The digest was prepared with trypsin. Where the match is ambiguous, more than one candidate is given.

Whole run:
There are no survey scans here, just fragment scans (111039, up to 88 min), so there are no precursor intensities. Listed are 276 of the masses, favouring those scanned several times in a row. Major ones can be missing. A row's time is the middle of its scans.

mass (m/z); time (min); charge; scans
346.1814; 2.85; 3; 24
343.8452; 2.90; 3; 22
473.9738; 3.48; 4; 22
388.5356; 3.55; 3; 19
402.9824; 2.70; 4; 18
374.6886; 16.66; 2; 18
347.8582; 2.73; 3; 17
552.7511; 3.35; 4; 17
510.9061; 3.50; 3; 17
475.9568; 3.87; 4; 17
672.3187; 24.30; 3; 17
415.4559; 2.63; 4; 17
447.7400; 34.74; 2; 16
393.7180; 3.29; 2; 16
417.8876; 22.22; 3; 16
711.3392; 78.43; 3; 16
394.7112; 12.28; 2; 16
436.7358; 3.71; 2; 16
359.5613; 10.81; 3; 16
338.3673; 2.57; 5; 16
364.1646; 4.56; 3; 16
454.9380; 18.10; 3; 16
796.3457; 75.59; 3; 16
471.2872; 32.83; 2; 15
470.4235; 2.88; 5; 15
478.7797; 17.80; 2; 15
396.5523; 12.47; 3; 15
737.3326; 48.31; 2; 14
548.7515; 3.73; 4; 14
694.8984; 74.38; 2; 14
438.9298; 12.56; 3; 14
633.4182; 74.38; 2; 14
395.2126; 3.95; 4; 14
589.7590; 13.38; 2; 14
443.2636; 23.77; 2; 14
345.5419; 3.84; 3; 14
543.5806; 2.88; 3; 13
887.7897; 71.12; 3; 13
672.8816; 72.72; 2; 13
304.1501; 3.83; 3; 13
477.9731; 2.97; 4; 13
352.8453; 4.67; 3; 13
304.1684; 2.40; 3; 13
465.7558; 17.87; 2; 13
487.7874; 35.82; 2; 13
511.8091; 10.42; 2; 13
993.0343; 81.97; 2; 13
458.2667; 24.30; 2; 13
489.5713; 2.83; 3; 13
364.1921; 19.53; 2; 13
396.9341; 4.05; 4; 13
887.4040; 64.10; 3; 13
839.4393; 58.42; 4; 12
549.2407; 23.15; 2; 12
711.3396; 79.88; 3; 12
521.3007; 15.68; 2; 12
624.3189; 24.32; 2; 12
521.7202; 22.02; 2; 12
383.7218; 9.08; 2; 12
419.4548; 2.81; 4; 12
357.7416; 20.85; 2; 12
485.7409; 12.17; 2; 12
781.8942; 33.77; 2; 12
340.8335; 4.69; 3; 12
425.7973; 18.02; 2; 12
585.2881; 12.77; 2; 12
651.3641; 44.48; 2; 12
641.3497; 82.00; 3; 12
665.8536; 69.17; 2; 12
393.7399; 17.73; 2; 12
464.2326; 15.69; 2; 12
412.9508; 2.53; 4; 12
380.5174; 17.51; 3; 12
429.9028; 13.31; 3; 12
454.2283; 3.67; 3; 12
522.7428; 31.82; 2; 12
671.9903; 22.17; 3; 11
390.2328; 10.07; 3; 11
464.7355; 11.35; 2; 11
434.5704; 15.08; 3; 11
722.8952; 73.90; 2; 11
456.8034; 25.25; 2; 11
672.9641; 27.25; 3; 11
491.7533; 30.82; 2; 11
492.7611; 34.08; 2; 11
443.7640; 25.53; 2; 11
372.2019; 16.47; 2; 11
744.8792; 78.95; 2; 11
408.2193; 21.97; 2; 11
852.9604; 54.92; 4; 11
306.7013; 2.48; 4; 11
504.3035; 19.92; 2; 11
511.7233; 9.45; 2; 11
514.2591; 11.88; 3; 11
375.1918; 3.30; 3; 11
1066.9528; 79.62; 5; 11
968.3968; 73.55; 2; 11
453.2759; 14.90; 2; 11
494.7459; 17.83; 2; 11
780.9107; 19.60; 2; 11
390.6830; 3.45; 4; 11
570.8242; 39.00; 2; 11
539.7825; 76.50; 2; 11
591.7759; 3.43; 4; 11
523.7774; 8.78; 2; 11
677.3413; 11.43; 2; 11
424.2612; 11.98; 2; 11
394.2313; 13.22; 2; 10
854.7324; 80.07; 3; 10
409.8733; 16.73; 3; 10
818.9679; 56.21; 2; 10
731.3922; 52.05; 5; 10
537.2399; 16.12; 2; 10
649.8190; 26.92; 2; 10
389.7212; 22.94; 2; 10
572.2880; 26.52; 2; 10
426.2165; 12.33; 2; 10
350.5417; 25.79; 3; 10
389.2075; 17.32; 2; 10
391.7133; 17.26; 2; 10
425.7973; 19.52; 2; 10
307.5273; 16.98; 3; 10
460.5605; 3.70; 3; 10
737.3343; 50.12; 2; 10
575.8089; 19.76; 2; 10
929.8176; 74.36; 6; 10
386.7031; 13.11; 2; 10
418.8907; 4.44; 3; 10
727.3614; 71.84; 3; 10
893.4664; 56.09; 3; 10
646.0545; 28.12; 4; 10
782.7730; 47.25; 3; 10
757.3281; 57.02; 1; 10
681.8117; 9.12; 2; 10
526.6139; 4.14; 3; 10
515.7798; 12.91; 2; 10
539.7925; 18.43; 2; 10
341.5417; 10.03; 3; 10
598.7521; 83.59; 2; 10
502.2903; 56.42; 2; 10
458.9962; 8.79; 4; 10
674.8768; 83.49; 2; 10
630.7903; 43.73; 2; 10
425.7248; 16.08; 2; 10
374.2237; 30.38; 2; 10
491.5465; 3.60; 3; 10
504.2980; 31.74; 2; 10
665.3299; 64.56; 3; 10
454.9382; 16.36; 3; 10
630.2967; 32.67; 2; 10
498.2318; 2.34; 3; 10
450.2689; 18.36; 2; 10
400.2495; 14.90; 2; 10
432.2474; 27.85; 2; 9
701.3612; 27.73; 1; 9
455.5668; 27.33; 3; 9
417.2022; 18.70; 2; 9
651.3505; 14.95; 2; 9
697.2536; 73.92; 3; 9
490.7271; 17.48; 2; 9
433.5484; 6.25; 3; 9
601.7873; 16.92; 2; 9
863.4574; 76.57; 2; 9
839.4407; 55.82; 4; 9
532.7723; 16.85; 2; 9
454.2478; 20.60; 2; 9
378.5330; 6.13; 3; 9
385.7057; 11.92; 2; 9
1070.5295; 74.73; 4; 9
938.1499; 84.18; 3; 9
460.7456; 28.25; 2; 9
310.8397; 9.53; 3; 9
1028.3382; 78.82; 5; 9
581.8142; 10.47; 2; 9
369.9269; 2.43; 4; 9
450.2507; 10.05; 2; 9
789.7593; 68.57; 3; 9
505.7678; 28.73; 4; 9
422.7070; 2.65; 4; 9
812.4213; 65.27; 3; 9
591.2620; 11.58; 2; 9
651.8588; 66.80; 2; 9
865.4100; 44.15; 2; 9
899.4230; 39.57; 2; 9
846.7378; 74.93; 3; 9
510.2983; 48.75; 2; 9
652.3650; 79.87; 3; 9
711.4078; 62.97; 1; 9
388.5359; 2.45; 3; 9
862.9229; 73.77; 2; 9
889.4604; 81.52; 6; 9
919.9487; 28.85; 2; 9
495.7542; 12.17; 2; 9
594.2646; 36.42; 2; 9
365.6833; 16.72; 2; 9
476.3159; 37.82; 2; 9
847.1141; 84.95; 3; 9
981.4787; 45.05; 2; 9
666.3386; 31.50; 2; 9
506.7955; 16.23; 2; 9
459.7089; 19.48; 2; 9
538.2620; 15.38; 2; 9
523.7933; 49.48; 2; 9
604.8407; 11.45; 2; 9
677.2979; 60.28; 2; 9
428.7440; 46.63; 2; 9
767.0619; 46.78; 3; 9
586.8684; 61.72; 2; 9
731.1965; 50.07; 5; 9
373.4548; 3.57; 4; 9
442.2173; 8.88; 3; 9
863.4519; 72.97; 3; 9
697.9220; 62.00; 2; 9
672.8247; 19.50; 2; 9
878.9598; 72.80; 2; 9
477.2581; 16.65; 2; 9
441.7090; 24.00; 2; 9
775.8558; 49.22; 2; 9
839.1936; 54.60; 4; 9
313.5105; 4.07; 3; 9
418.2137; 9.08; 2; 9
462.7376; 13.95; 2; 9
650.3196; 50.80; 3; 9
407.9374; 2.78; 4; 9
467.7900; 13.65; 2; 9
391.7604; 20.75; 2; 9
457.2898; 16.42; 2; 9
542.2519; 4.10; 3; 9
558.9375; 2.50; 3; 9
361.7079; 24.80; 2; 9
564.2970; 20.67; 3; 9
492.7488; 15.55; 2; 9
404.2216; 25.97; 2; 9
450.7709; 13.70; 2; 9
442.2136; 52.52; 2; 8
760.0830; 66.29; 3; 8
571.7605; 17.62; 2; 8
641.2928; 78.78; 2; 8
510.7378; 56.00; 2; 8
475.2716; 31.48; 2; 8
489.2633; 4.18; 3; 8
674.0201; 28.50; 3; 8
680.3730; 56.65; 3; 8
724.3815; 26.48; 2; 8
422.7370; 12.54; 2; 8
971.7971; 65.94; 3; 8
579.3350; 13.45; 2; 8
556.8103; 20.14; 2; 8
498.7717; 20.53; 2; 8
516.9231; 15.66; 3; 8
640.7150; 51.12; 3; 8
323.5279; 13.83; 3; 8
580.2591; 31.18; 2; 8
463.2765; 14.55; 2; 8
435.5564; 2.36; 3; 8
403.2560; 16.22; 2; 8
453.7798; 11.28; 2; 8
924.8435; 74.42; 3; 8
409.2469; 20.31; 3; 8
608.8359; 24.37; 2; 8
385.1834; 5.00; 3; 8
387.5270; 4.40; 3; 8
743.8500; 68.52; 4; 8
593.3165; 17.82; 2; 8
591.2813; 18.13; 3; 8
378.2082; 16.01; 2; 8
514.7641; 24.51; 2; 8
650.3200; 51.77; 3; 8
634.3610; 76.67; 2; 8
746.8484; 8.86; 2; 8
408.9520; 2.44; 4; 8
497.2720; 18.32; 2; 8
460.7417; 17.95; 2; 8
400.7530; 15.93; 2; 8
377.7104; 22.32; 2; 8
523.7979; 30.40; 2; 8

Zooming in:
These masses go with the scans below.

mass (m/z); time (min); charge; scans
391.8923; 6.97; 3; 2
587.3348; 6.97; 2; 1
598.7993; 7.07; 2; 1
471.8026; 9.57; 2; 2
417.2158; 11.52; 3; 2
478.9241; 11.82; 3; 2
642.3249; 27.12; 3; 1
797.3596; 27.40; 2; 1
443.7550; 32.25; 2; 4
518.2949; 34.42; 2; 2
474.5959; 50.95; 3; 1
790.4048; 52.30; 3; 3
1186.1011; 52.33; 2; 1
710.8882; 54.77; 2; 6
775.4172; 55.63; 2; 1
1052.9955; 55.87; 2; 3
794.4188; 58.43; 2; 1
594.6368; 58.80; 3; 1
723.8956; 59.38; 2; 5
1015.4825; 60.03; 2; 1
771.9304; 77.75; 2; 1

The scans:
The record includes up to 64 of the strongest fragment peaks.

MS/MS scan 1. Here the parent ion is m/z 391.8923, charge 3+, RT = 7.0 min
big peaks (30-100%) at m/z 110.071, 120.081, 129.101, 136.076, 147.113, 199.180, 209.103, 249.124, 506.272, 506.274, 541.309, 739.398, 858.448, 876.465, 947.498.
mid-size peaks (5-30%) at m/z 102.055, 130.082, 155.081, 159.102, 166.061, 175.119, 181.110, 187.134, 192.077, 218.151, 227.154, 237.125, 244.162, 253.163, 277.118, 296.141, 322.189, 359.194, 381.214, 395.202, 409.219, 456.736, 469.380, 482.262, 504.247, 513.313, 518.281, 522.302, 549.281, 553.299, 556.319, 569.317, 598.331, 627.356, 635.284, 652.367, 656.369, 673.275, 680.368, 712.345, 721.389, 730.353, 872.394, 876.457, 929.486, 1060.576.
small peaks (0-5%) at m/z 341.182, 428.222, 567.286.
Assigned peaks:
mz,ion
147.113,y1
218.151,y2
381.214,y3
482.262,y4
553.299,y5
652.367,y6
739.398,y7
876.457,y8
947.498,y9
1060.576,y10
522.302,b5
129.101,y1-H2O
721.389,y7-H2O
858.448,y8-H2O
929.486,y9-H2O
199.180,a2
322.189,internal-IAH
359.194,internal-SVAT
395.202,internal-AHSV
409.219,internal-IAHS
110.071,imm(H)
136.076,imm(Y)
Proposed peptide: LIAHSVATYAK
Estimated confidence: confident, 99%

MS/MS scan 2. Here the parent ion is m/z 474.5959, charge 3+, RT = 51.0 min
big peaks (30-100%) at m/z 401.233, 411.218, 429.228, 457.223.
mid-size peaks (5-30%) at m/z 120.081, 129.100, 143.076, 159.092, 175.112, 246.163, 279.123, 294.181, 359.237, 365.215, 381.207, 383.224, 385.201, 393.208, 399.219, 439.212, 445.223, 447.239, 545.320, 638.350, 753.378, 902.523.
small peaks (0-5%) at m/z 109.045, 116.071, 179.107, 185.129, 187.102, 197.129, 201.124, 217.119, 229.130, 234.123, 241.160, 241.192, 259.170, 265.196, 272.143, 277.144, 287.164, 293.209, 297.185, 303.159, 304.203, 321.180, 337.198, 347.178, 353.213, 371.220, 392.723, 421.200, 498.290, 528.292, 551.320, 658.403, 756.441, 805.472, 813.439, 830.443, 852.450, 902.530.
Assigned peaks:
mz,ion
294.181,y2
197.129,y3++
551.320,y5
638.350,y6
753.378,y7
852.450,y8
498.290,b5
120.081,imm(F)
Proposed peptide: LGVDIAVDSTGVFK with an M+1 precursor
Estimated confidence: fairly confident, 90%

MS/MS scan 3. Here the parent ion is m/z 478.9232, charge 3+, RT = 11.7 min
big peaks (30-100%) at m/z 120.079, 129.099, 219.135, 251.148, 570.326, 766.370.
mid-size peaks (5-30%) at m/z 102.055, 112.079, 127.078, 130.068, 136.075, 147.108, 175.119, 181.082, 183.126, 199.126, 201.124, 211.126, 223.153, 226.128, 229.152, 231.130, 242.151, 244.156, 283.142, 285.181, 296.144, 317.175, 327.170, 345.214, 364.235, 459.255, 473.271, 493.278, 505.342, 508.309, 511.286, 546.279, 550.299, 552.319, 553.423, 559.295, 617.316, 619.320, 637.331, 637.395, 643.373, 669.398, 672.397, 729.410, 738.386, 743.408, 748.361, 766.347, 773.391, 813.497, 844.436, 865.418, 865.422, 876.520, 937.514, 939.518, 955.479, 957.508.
Assigned peaks:
mz,ion
345.214,y3
473.271,y4
570.326,y5
669.398,y6
251.148,b2
364.235,b3
493.278,b4
550.299,b5
637.331,b6
766.370,b7
552.319,y5-H2O
619.320,b6-H2O
748.361,b7-H2O
223.153,a2
327.170,internal-PQT
102.055,imm(E)
Proposed peptide: LHLEGSEVPQTPK
Estimated confidence: confident, 99%

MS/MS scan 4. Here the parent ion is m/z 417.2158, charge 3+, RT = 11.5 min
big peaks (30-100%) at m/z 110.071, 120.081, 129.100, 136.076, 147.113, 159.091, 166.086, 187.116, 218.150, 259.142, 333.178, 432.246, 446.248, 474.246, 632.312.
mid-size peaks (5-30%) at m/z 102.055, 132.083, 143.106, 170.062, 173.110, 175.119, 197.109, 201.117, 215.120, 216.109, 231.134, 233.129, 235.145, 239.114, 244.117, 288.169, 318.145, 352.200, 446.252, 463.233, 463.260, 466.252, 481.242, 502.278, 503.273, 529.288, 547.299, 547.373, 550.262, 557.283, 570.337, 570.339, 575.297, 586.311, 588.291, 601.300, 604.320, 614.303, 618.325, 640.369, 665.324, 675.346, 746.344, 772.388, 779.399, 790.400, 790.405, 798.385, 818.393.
Assigned peaks:
mz,ion
147.113,y1
218.150,y2
333.178,y3
432.246,y4
618.325,y5
675.346,y6
474.246,b4
575.297,b5
632.312,b6
818.393,b7
601.300,y5-NH3
588.291,y10-NH3++
557.283,b5-H2O
614.303,b6-H2O
446.252,a4
547.299,a5
604.320,a6
790.400,a7
136.076,imm(Y)
159.091,imm(W)
Proposed peptide: GRPYTGWVDAK
Estimated confidence: confident, 99%

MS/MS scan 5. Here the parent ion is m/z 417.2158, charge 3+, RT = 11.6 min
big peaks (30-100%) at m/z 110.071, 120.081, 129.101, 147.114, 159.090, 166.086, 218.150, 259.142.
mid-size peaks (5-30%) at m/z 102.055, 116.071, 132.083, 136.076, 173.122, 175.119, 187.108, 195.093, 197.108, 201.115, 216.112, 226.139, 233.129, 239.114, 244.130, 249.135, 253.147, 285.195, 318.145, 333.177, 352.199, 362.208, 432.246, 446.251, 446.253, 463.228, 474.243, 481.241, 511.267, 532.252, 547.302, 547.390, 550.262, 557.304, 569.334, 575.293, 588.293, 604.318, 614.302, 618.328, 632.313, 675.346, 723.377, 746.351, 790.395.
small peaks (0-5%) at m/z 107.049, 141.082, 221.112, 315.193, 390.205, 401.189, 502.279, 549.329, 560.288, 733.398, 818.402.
The same precursor as scan 4 and at about the same time. Recurring here: that scan's b6, b7, y1, y2, y3, y4, y5 and y6.
Assigned peaks:
mz,ion
147.114,y1
218.150,y2
333.177,y3
432.246,y4
618.328,y5
675.346,y6
474.243,b4
575.293,b5
632.313,b6
818.402,b7
129.101,y1-H2O
588.293,y10-NH3++
614.302,b6-H2O
401.189,b7-NH3++
446.251,a4
547.302,a5
604.318,a6
790.395,a7
136.076,imm(Y)
159.090,imm(W)
Proposed peptide: GRPYTGWVDAK
Estimated confidence: confident, 99%

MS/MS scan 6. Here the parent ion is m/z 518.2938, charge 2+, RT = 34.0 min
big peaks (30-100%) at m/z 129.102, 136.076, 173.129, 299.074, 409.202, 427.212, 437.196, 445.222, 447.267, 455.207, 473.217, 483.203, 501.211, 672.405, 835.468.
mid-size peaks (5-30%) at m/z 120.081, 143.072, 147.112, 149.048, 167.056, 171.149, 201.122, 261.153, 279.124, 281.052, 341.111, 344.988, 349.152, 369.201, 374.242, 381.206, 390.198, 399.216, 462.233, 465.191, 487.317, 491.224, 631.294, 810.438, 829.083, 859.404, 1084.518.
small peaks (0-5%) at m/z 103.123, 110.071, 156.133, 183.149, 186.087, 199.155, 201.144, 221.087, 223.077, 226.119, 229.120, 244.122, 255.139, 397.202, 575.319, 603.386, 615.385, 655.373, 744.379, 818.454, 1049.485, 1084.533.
Assigned peaks:
mz,ion
147.112,y1
261.153,y2
374.242,y3
487.317,y4
615.385,y5
672.405,y6
835.468,y7
201.122,b2
129.102,y1-H2O
655.373,y6-NH3
818.454,y7-NH3
173.129,a2
349.152,internal-YGQ
462.233,internal-LYGQ
136.076,imm(Y)
Proposed peptide: SLYGQLLNK
Estimated confidence: confident, 99%

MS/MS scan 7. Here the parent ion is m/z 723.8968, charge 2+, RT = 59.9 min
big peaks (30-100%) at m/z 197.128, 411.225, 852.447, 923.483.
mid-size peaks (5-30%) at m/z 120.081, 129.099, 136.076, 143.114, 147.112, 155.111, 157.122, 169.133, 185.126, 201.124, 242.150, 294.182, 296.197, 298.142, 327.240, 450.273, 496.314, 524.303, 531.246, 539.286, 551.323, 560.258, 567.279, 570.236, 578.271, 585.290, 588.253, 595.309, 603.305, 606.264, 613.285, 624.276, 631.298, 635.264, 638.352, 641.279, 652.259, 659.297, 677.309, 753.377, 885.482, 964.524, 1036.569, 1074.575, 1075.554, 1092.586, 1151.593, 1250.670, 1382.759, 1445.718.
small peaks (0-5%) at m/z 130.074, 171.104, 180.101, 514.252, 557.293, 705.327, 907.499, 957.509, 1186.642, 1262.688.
Assigned peaks:
mz,ion
147.112,y1
294.182,y2
450.273,y4
551.323,y5
638.352,y6
753.377,y7
852.447,y8
923.483,y9
1036.569,y10
1151.593,y11
1250.670,y12
197.128,b2
296.197,b3
411.225,b4
524.303,b5
169.133,a2
496.314,a5
120.081,imm(F)
Proposed peptide: (+26.02)-LGVDIAVDSTGVFK
Estimated confidence: fairly confident, 90%

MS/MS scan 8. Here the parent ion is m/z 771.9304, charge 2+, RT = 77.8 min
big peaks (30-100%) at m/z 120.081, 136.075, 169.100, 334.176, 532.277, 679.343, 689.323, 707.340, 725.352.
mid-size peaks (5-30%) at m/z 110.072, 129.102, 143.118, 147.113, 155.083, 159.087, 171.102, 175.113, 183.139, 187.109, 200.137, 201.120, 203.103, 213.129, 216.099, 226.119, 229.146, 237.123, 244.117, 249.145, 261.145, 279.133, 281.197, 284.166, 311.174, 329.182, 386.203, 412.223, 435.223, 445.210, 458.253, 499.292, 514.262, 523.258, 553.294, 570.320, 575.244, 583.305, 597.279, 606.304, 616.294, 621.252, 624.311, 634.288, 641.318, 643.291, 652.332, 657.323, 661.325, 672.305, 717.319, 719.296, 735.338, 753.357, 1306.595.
Assigned peaks:
mz,ion
237.123,y2
334.176,y3
435.223,y4
532.277,y5
216.099,b2
329.182,b3
386.203,b4
499.292,b5
570.320,b6
514.262,y5-H2O
311.174,b3-H2O
553.294,b6-NH3
120.081,imm(F)
Proposed peptide: NTIGLAVTAGIPTPAF
Estimated confidence: confident, 99%

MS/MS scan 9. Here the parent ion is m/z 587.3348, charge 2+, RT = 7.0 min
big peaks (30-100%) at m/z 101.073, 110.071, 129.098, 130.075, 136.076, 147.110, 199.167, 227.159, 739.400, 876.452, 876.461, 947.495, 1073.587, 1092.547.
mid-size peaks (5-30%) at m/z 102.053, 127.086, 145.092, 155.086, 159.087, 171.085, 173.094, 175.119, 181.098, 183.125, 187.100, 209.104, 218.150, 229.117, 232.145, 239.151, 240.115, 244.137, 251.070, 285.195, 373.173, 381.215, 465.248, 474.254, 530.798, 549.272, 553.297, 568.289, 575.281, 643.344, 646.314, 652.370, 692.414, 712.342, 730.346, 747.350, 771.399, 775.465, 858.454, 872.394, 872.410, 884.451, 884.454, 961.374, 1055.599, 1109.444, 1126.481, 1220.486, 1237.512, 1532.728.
Same neutral mass as scan 1, in a different charge state and at about the same time. The peaks in common include that scan's y2, y3, y5, y6, y7, y8 and y9.
Assigned peaks:
mz,ion
218.150,y2
381.215,y3
553.297,y5
652.370,y6
739.400,y7
876.461,y8
947.495,y9
474.254,y9++
530.798,y10++
692.414,b7
858.454,y8-H2O
465.248,y9-H2O++
110.071,imm(H)
136.076,imm(Y)
Proposed peptide: LIAHSVATYAK
Estimated confidence: confident, 99%

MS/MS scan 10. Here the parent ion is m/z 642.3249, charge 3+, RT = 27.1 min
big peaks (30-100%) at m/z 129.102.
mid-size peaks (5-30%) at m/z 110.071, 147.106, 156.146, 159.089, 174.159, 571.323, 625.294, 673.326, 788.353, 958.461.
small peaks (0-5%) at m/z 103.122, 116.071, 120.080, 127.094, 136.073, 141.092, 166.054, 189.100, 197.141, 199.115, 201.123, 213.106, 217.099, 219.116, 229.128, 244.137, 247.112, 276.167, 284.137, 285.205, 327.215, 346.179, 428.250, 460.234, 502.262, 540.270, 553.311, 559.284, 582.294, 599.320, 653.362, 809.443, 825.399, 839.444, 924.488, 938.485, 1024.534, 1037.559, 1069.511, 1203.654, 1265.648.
Assigned peaks:
mz,ion
276.167,y2
502.262,y4
559.284,y5
673.326,y6
788.353,y7
958.461,y9
428.250,b4
653.362,b7
839.444,b8
825.399,b16++
159.089,imm(W)
Proposed peptide: KEGIPAGWQGLDNGPETR
Estimated confidence: confident, 99%

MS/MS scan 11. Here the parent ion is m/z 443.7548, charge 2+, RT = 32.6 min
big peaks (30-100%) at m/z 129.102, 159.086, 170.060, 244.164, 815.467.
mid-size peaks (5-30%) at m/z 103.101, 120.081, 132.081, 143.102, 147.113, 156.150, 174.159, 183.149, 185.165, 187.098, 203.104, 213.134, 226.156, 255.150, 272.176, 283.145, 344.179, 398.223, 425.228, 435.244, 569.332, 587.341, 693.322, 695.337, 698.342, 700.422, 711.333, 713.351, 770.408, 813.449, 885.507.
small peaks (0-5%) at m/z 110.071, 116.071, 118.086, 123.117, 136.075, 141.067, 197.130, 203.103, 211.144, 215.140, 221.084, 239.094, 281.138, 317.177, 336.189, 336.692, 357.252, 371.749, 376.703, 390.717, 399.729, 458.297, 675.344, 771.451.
Assigned peaks:
mz,ion
147.113,y1
244.164,y2
357.252,y3
458.297,y4
587.341,y5
700.422,y6
129.102,y1-H2O
226.156,y2-H2O
569.332,y5-H2O
272.176,a2
435.244,precursor-NH3++
Proposed peptide: WLETLPK
Estimated confidence: confident, 99%

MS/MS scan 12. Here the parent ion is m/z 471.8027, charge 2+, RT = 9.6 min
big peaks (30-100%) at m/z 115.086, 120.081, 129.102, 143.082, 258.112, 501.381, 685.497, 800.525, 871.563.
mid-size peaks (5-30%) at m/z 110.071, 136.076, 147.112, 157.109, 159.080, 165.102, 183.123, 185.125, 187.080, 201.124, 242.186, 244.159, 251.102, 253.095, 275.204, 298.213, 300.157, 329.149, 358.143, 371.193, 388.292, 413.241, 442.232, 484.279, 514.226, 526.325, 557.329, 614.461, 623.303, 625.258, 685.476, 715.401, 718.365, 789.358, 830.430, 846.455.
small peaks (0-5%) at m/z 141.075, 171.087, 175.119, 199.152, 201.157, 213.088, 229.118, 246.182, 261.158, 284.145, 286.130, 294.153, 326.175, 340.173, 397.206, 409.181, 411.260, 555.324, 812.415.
Assigned peaks:
mz,ion
147.112,y1
388.292,y3
501.381,y4
871.563,y8
185.125,b2
371.193,b4
442.232,b5
555.324,b6
129.102,y1-H2O
242.186,y2-H2O
Proposed peptide: ALEGALKIK
Estimated confidence: tentative, 60%
Other candidates: NDVILLKK (doubtful, 5%)

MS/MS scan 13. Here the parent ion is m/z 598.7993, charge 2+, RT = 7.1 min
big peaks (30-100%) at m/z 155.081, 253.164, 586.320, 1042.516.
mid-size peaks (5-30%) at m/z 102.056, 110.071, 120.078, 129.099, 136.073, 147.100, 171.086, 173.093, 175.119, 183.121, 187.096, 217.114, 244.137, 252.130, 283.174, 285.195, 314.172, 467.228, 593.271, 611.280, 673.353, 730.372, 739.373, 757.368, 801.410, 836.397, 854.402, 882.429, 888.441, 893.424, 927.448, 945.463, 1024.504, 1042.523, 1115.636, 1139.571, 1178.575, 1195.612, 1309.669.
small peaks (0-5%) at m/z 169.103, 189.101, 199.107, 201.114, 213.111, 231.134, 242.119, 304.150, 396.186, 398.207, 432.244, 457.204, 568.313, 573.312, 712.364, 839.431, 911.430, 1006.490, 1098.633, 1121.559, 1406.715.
Assigned peaks:
mz,ion
304.150,y3
432.244,y4
586.320,y6
673.353,y7
730.372,y8
801.410,y9
888.441,y10
945.463,y11
1042.516,y12
1139.571,y13
155.081,b2
252.130,b3
396.186,b5
467.228,b6
611.280,b8
568.313,y6-H2O
712.364,y8-H2O
927.448,y11-H2O
1024.504,y12-H2O
1121.559,y13-H2O
593.271,b8-H2O
283.174,internal-PGK
457.204,internal-PGSAGS
Proposed peptide: GPPGSAGSPGKDGL
Estimated confidence: confident, 99%

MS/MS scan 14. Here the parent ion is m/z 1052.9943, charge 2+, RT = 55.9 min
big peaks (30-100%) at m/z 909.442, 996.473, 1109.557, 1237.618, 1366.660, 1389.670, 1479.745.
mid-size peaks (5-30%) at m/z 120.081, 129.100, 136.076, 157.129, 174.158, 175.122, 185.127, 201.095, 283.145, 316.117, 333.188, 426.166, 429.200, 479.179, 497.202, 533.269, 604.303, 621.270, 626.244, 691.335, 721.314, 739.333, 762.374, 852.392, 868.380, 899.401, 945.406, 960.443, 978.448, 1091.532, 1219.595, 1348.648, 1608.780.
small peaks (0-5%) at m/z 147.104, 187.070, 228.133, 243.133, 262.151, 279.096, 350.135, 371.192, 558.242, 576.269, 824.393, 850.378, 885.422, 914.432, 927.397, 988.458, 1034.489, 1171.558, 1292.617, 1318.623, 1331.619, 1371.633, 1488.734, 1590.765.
Assigned peaks:
mz,ion
175.122,y1
262.151,y2
333.188,y3
533.269,y5
604.303,y6
691.335,y7
762.374,y8
909.442,y9
996.473,y10
1109.557,y11
1237.618,y12
1366.660,y13
1479.745,y14
1608.780,y15
426.166,b3
497.202,b4
626.244,b5
739.333,b6
868.380,b7
1219.595,y12-H2O
1348.648,y13-H2O
1590.765,y15-H2O
721.314,b6-H2O
283.145,a2
187.070,internal-DA
243.133,internal-EL
279.096,internal-YD
316.117,internal-DAE
350.135,internal-YDA
371.192,internal-LEQ
429.200,internal-DAEL
479.179,internal-YDAE
120.081,imm(F)
136.076,imm(Y)
Proposed peptide: FYDAELEQLSFASAAEASR
Estimated confidence: confident, 99%

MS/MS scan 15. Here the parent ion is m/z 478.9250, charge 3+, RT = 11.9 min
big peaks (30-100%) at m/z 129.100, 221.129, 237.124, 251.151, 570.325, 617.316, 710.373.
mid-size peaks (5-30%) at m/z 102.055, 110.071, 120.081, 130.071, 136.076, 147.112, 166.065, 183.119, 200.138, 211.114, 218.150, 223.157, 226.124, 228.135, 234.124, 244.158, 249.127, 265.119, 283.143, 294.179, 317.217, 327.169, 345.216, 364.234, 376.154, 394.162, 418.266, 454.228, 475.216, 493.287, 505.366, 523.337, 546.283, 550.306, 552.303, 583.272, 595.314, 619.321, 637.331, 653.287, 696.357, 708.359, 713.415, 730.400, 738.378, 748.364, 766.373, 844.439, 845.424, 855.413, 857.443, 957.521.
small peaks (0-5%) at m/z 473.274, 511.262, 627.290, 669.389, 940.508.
Same precursor as scan 3 and at about the same time. Recurring here: that scan's b3, b5, b6, b7, y3, y4, y5 and y6.
Assigned peaks:
mz,ion
147.112,y1
345.216,y3
473.274,y4
570.325,y5
669.389,y6
251.151,b2
364.234,b3
550.306,b5
637.331,b6
766.373,b7
228.135,y4-H2O++
619.321,b6-H2O
748.364,b7-H2O
223.157,a2
738.378,a7
327.169,internal-PQT
454.228,internal-EVPQ
102.055,imm(E)
110.071,imm(H)
Proposed peptide: LHLEGSEVPQTPK
Estimated confidence: confident, 99%
Probable co-eluting peptide: TFYETVAK, 2+, precursor 479.75. Ions: y2 218.150, y3 317.217, y4 418.266, y6 710.373, y7 857.443

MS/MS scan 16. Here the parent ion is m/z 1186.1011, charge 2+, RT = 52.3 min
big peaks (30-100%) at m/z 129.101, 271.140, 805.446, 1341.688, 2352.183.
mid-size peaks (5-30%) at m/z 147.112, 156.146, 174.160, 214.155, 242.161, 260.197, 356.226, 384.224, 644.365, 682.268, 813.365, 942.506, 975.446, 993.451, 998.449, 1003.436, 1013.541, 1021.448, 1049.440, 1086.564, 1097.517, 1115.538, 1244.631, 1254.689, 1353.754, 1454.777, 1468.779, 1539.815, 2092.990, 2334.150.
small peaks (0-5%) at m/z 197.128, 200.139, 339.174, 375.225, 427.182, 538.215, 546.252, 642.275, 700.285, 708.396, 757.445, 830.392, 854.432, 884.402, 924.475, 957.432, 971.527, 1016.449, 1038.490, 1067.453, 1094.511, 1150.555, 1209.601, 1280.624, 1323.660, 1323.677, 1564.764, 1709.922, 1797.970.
Assigned peaks:
mz,ion
147.112,y1
260.197,y2
375.225,y3
708.396,y6
805.446,y7
942.506,y8
1013.541,y9
1254.689,y12
1353.754,y13
1468.779,y14
1539.815,y15
1709.922,y17
830.392,b8
1016.449,b10
1115.538,b11
1564.764,b16
129.101,y1-H2O
427.182,b4-NH3
642.275,b6-H2O
700.285,b7-NH3
813.365,b8-NH3
884.402,b9-NH3
998.449,b10-H2O
1097.517,b11-H2O
2092.990,b21-NH3
214.155,a2
Proposed peptide: QIDSESGLADVAAVAHPSFVDIK with an M+2 precursor
Estimated confidence: confident, 99%

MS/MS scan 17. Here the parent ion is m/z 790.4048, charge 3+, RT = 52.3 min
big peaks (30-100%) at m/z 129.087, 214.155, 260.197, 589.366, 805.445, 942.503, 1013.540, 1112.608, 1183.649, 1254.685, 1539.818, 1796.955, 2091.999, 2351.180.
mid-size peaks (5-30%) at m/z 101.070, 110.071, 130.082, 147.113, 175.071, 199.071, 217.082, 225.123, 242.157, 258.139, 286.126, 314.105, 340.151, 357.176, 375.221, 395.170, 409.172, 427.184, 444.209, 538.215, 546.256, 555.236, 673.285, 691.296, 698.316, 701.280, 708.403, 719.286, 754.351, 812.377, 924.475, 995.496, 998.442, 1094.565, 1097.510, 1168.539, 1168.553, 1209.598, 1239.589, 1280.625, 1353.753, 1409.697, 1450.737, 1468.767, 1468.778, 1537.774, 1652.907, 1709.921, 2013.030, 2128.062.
Assigned peaks:
mz,ion
147.113,y1
260.197,y2
375.221,y3
805.445,y7
942.503,y8
1013.540,y9
1112.608,y10
1183.649,y11
1254.685,y12
1353.753,y13
1468.778,y14
1539.818,y15
1652.907,y16
1709.921,y17
1796.955,y18
2013.030,y20
2128.062,y21
357.176,b3
444.209,b4
225.123,b2-NH3
340.151,b3-NH3
427.184,b4-NH3
555.236,b5-H2O
812.377,b8-H2O
998.442,b10-H2O
1097.510,b11-H2O
1168.553,b12-H2O
1239.589,b13-H2O
1409.697,b15-H2O
2091.999,b21-H2O
101.070,a1
214.155,a2
199.071,internal-SE-H2O
217.082,internal-SE
546.256,internal-PSFVD
110.071,imm(H)
Proposed peptide: QIDSESGLADVAAVAHPSFVDIK
Estimated confidence: confident, 99%

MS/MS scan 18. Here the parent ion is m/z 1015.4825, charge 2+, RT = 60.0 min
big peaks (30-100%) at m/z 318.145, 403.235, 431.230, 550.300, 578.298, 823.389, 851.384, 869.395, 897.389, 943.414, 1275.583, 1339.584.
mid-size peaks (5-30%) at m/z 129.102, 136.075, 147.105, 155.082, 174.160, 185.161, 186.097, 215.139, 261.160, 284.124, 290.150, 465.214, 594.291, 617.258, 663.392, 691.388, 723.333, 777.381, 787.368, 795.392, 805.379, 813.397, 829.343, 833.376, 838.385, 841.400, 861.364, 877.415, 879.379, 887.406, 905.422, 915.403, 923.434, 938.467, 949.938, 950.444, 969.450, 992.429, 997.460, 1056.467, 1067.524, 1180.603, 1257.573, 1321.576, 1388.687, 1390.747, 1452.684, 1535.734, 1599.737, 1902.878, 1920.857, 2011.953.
Assigned peaks:
mz,ion
261.160,y2
594.291,y5
723.333,y6
1056.467,y9
1339.584,y12
1599.737,y14
155.082,b2
318.145,b3
431.230,b4
578.298,b5
691.388,b6
129.102,y1-H2O
1275.583,y12-CH4SO
1321.576,y12-H2O
1535.734,y14-CH4SO
290.150,a3
403.235,a4
550.300,a5
663.392,a6
284.124,internal-PAD
617.258,internal-PADFAD
136.075,imm(Y)
Proposed peptide: PGYIFIPADFADEM(+15.99)VSNK
Estimated confidence: confident, 99%

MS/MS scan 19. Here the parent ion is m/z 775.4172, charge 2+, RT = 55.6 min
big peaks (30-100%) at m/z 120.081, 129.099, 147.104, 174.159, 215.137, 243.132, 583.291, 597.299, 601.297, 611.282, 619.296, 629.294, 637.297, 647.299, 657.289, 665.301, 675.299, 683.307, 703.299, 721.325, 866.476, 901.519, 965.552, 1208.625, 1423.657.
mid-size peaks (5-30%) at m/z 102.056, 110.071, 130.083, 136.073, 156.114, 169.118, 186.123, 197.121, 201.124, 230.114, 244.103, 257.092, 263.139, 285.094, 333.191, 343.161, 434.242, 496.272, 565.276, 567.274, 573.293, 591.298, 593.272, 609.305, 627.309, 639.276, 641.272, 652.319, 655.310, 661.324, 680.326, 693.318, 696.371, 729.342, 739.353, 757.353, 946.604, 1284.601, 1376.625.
Assigned peaks:
mz,ion
333.191,y2
434.242,y3
597.299,y4
696.371,y5
866.476,y7
965.552,y8
1208.625,y10
243.132,b2
567.274,b5-H2O
102.056,a1
215.137,a2
343.161,internal-VNE
136.073,imm(Y)
Proposed peptide: ELVNEVGLVYTWK
Estimated confidence: confident, 99%

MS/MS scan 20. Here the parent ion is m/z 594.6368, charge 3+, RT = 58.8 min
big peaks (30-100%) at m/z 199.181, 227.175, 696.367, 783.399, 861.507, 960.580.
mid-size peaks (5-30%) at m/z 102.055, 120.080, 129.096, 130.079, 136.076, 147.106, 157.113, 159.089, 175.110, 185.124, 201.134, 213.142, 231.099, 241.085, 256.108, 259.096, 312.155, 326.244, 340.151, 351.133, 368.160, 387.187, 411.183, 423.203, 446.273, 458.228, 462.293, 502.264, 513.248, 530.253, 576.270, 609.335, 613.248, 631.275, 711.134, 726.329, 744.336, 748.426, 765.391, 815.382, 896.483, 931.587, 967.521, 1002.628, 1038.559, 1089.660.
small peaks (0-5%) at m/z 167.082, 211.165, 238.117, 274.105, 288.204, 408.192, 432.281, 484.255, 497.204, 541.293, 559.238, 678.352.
Assigned peaks:
mz,ion
288.204,y2
446.273,y4
609.335,y5
696.367,y6
783.399,y7
896.483,y8
967.521,y9
1038.559,y10
259.096,b2
744.336,b7
815.382,b8
678.352,y6-H2O
765.391,y7-H2O
241.085,b2-H2O
340.151,b3-H2O
411.183,b4-H2O
613.248,b6-H2O
726.329,b7-H2O
102.055,a1
231.099,a2
274.105,internal-ASD
387.187,internal-EVAS
136.076,imm(Y)
Proposed peptide: EEVASDIAALSSYGTIR
Estimated confidence: confident, 99%

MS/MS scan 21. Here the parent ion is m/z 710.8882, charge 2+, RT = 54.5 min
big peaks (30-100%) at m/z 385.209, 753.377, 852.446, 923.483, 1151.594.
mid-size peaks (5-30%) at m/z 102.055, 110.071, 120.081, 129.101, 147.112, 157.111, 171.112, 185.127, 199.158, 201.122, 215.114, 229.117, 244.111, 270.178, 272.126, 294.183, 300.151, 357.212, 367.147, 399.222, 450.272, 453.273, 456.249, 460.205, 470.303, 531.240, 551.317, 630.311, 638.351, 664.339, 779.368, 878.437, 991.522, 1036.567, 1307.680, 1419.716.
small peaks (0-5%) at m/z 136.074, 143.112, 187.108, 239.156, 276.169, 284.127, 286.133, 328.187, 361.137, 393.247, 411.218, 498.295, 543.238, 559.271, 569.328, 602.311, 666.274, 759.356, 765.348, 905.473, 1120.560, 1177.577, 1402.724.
Relative to scan 7, this peptide measures about 26.02 Da lighter. Shared peaks include scan 7's y4, y5, y6, y7, y8, y9, y10 and y11. Moved by the same mass: that scan's b2 to 171.112, b3 to 270.178, b4 to 385.209, b5 to 498.295.
Assigned peaks:
mz,ion
147.112,y1
294.183,y2
393.247,y3
450.272,y4
551.317,y5
638.351,y6
753.377,y7
852.446,y8
923.483,y9
1036.567,y10
1151.594,y11
1307.680,y13
171.112,b2
270.178,b3
385.209,b4
498.295,b5
569.328,b6
129.101,y1-H2O
276.169,y2-H2O
905.473,y9-H2O
357.212,a4
185.127,internal-IA
201.122,internal-DI-CO
229.117,internal-DI
272.126,internal-GVD
328.187,internal-VDI
361.137,internal-DSTG
399.222,internal-VDIA
120.081,imm(F)
Proposed peptide: LGVDIAVDSTGVFK
Estimated confidence: confident, 99%

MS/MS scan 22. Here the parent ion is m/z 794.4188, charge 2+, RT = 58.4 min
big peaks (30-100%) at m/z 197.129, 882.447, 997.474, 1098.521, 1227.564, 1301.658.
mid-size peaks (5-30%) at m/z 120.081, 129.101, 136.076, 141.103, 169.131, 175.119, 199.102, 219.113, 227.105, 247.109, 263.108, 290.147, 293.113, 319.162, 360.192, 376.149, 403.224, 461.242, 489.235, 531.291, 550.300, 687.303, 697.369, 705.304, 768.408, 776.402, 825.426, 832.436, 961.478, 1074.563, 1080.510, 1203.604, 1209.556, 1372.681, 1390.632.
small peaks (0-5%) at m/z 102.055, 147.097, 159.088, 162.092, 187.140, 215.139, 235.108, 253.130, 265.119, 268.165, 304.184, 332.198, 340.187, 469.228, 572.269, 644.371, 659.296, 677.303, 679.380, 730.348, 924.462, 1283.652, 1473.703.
Assigned peaks:
mz,ion
175.119,y1
531.291,y4
644.371,y5
832.436,y7
961.478,y8
1074.563,y9
1203.604,y10
215.139,b2
197.129,b2-H2O
268.165,b3-H2O
340.187,internal-PEL
469.228,internal-PELE
102.055,imm(E)
Proposed peptide: ITAPELEGMLNLER with an M+2 precursor
Estimated confidence: confident, 99%

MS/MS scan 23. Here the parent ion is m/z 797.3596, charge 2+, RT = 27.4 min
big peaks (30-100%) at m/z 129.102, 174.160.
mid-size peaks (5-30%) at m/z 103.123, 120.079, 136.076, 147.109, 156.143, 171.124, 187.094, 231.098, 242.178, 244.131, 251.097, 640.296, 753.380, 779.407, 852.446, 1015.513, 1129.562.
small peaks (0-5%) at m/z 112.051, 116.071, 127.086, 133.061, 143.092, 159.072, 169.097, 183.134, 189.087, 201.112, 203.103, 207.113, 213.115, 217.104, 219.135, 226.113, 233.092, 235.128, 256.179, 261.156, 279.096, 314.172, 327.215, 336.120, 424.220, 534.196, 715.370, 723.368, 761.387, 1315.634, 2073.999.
Assigned peaks:
mz,ion
261.156,y2
424.220,y3
640.296,y5
753.380,y6
852.446,y7
1015.513,y8
1129.562,y9
279.096,b2
336.120,b3
129.102,y1-H2O
244.131,y2-NH3
136.076,imm(Y)
Proposed peptide: YDGENYVLSEYNK
Estimated confidence: confident, 99%

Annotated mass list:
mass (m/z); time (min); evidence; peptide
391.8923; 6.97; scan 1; LIAHSVATYAK
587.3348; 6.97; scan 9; LIAHSVATYAK
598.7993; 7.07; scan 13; GPPGSAGSPGKDGL
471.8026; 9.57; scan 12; ALEGALKIK (uncertain)
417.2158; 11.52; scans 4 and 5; GRPYTGWVDAK
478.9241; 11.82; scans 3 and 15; LHLEGSEVPQTPK
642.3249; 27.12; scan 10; KEGIPAGWQGLDNGPETR
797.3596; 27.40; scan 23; YDGENYVLSEYNK
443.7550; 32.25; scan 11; WLETLPK
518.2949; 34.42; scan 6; SLYGQLLNK
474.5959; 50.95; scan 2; LGVDIAVDSTGVFK with an M+1 precursor
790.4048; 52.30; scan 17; QIDSESGLADVAAVAHPSFVDIK
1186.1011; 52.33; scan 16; QIDSESGLADVAAVAHPSFVDIK with an M+2 precursor
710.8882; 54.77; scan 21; LGVDIAVDSTGVFK
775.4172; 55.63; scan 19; ELVNEVGLVYTWK
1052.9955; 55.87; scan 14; FYDAELEQLSFASAAEASR
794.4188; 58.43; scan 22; ITAPELEGMLNLER with an M+2 precursor
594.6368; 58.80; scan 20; EEVASDIAALSSYGTIR
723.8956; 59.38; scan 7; (+26.02)-LGVDIAVDSTGVFK
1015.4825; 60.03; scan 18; PGYIFIPADFADEM(+15.99)VSNK
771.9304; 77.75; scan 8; NTIGLAVTAGIPTPAF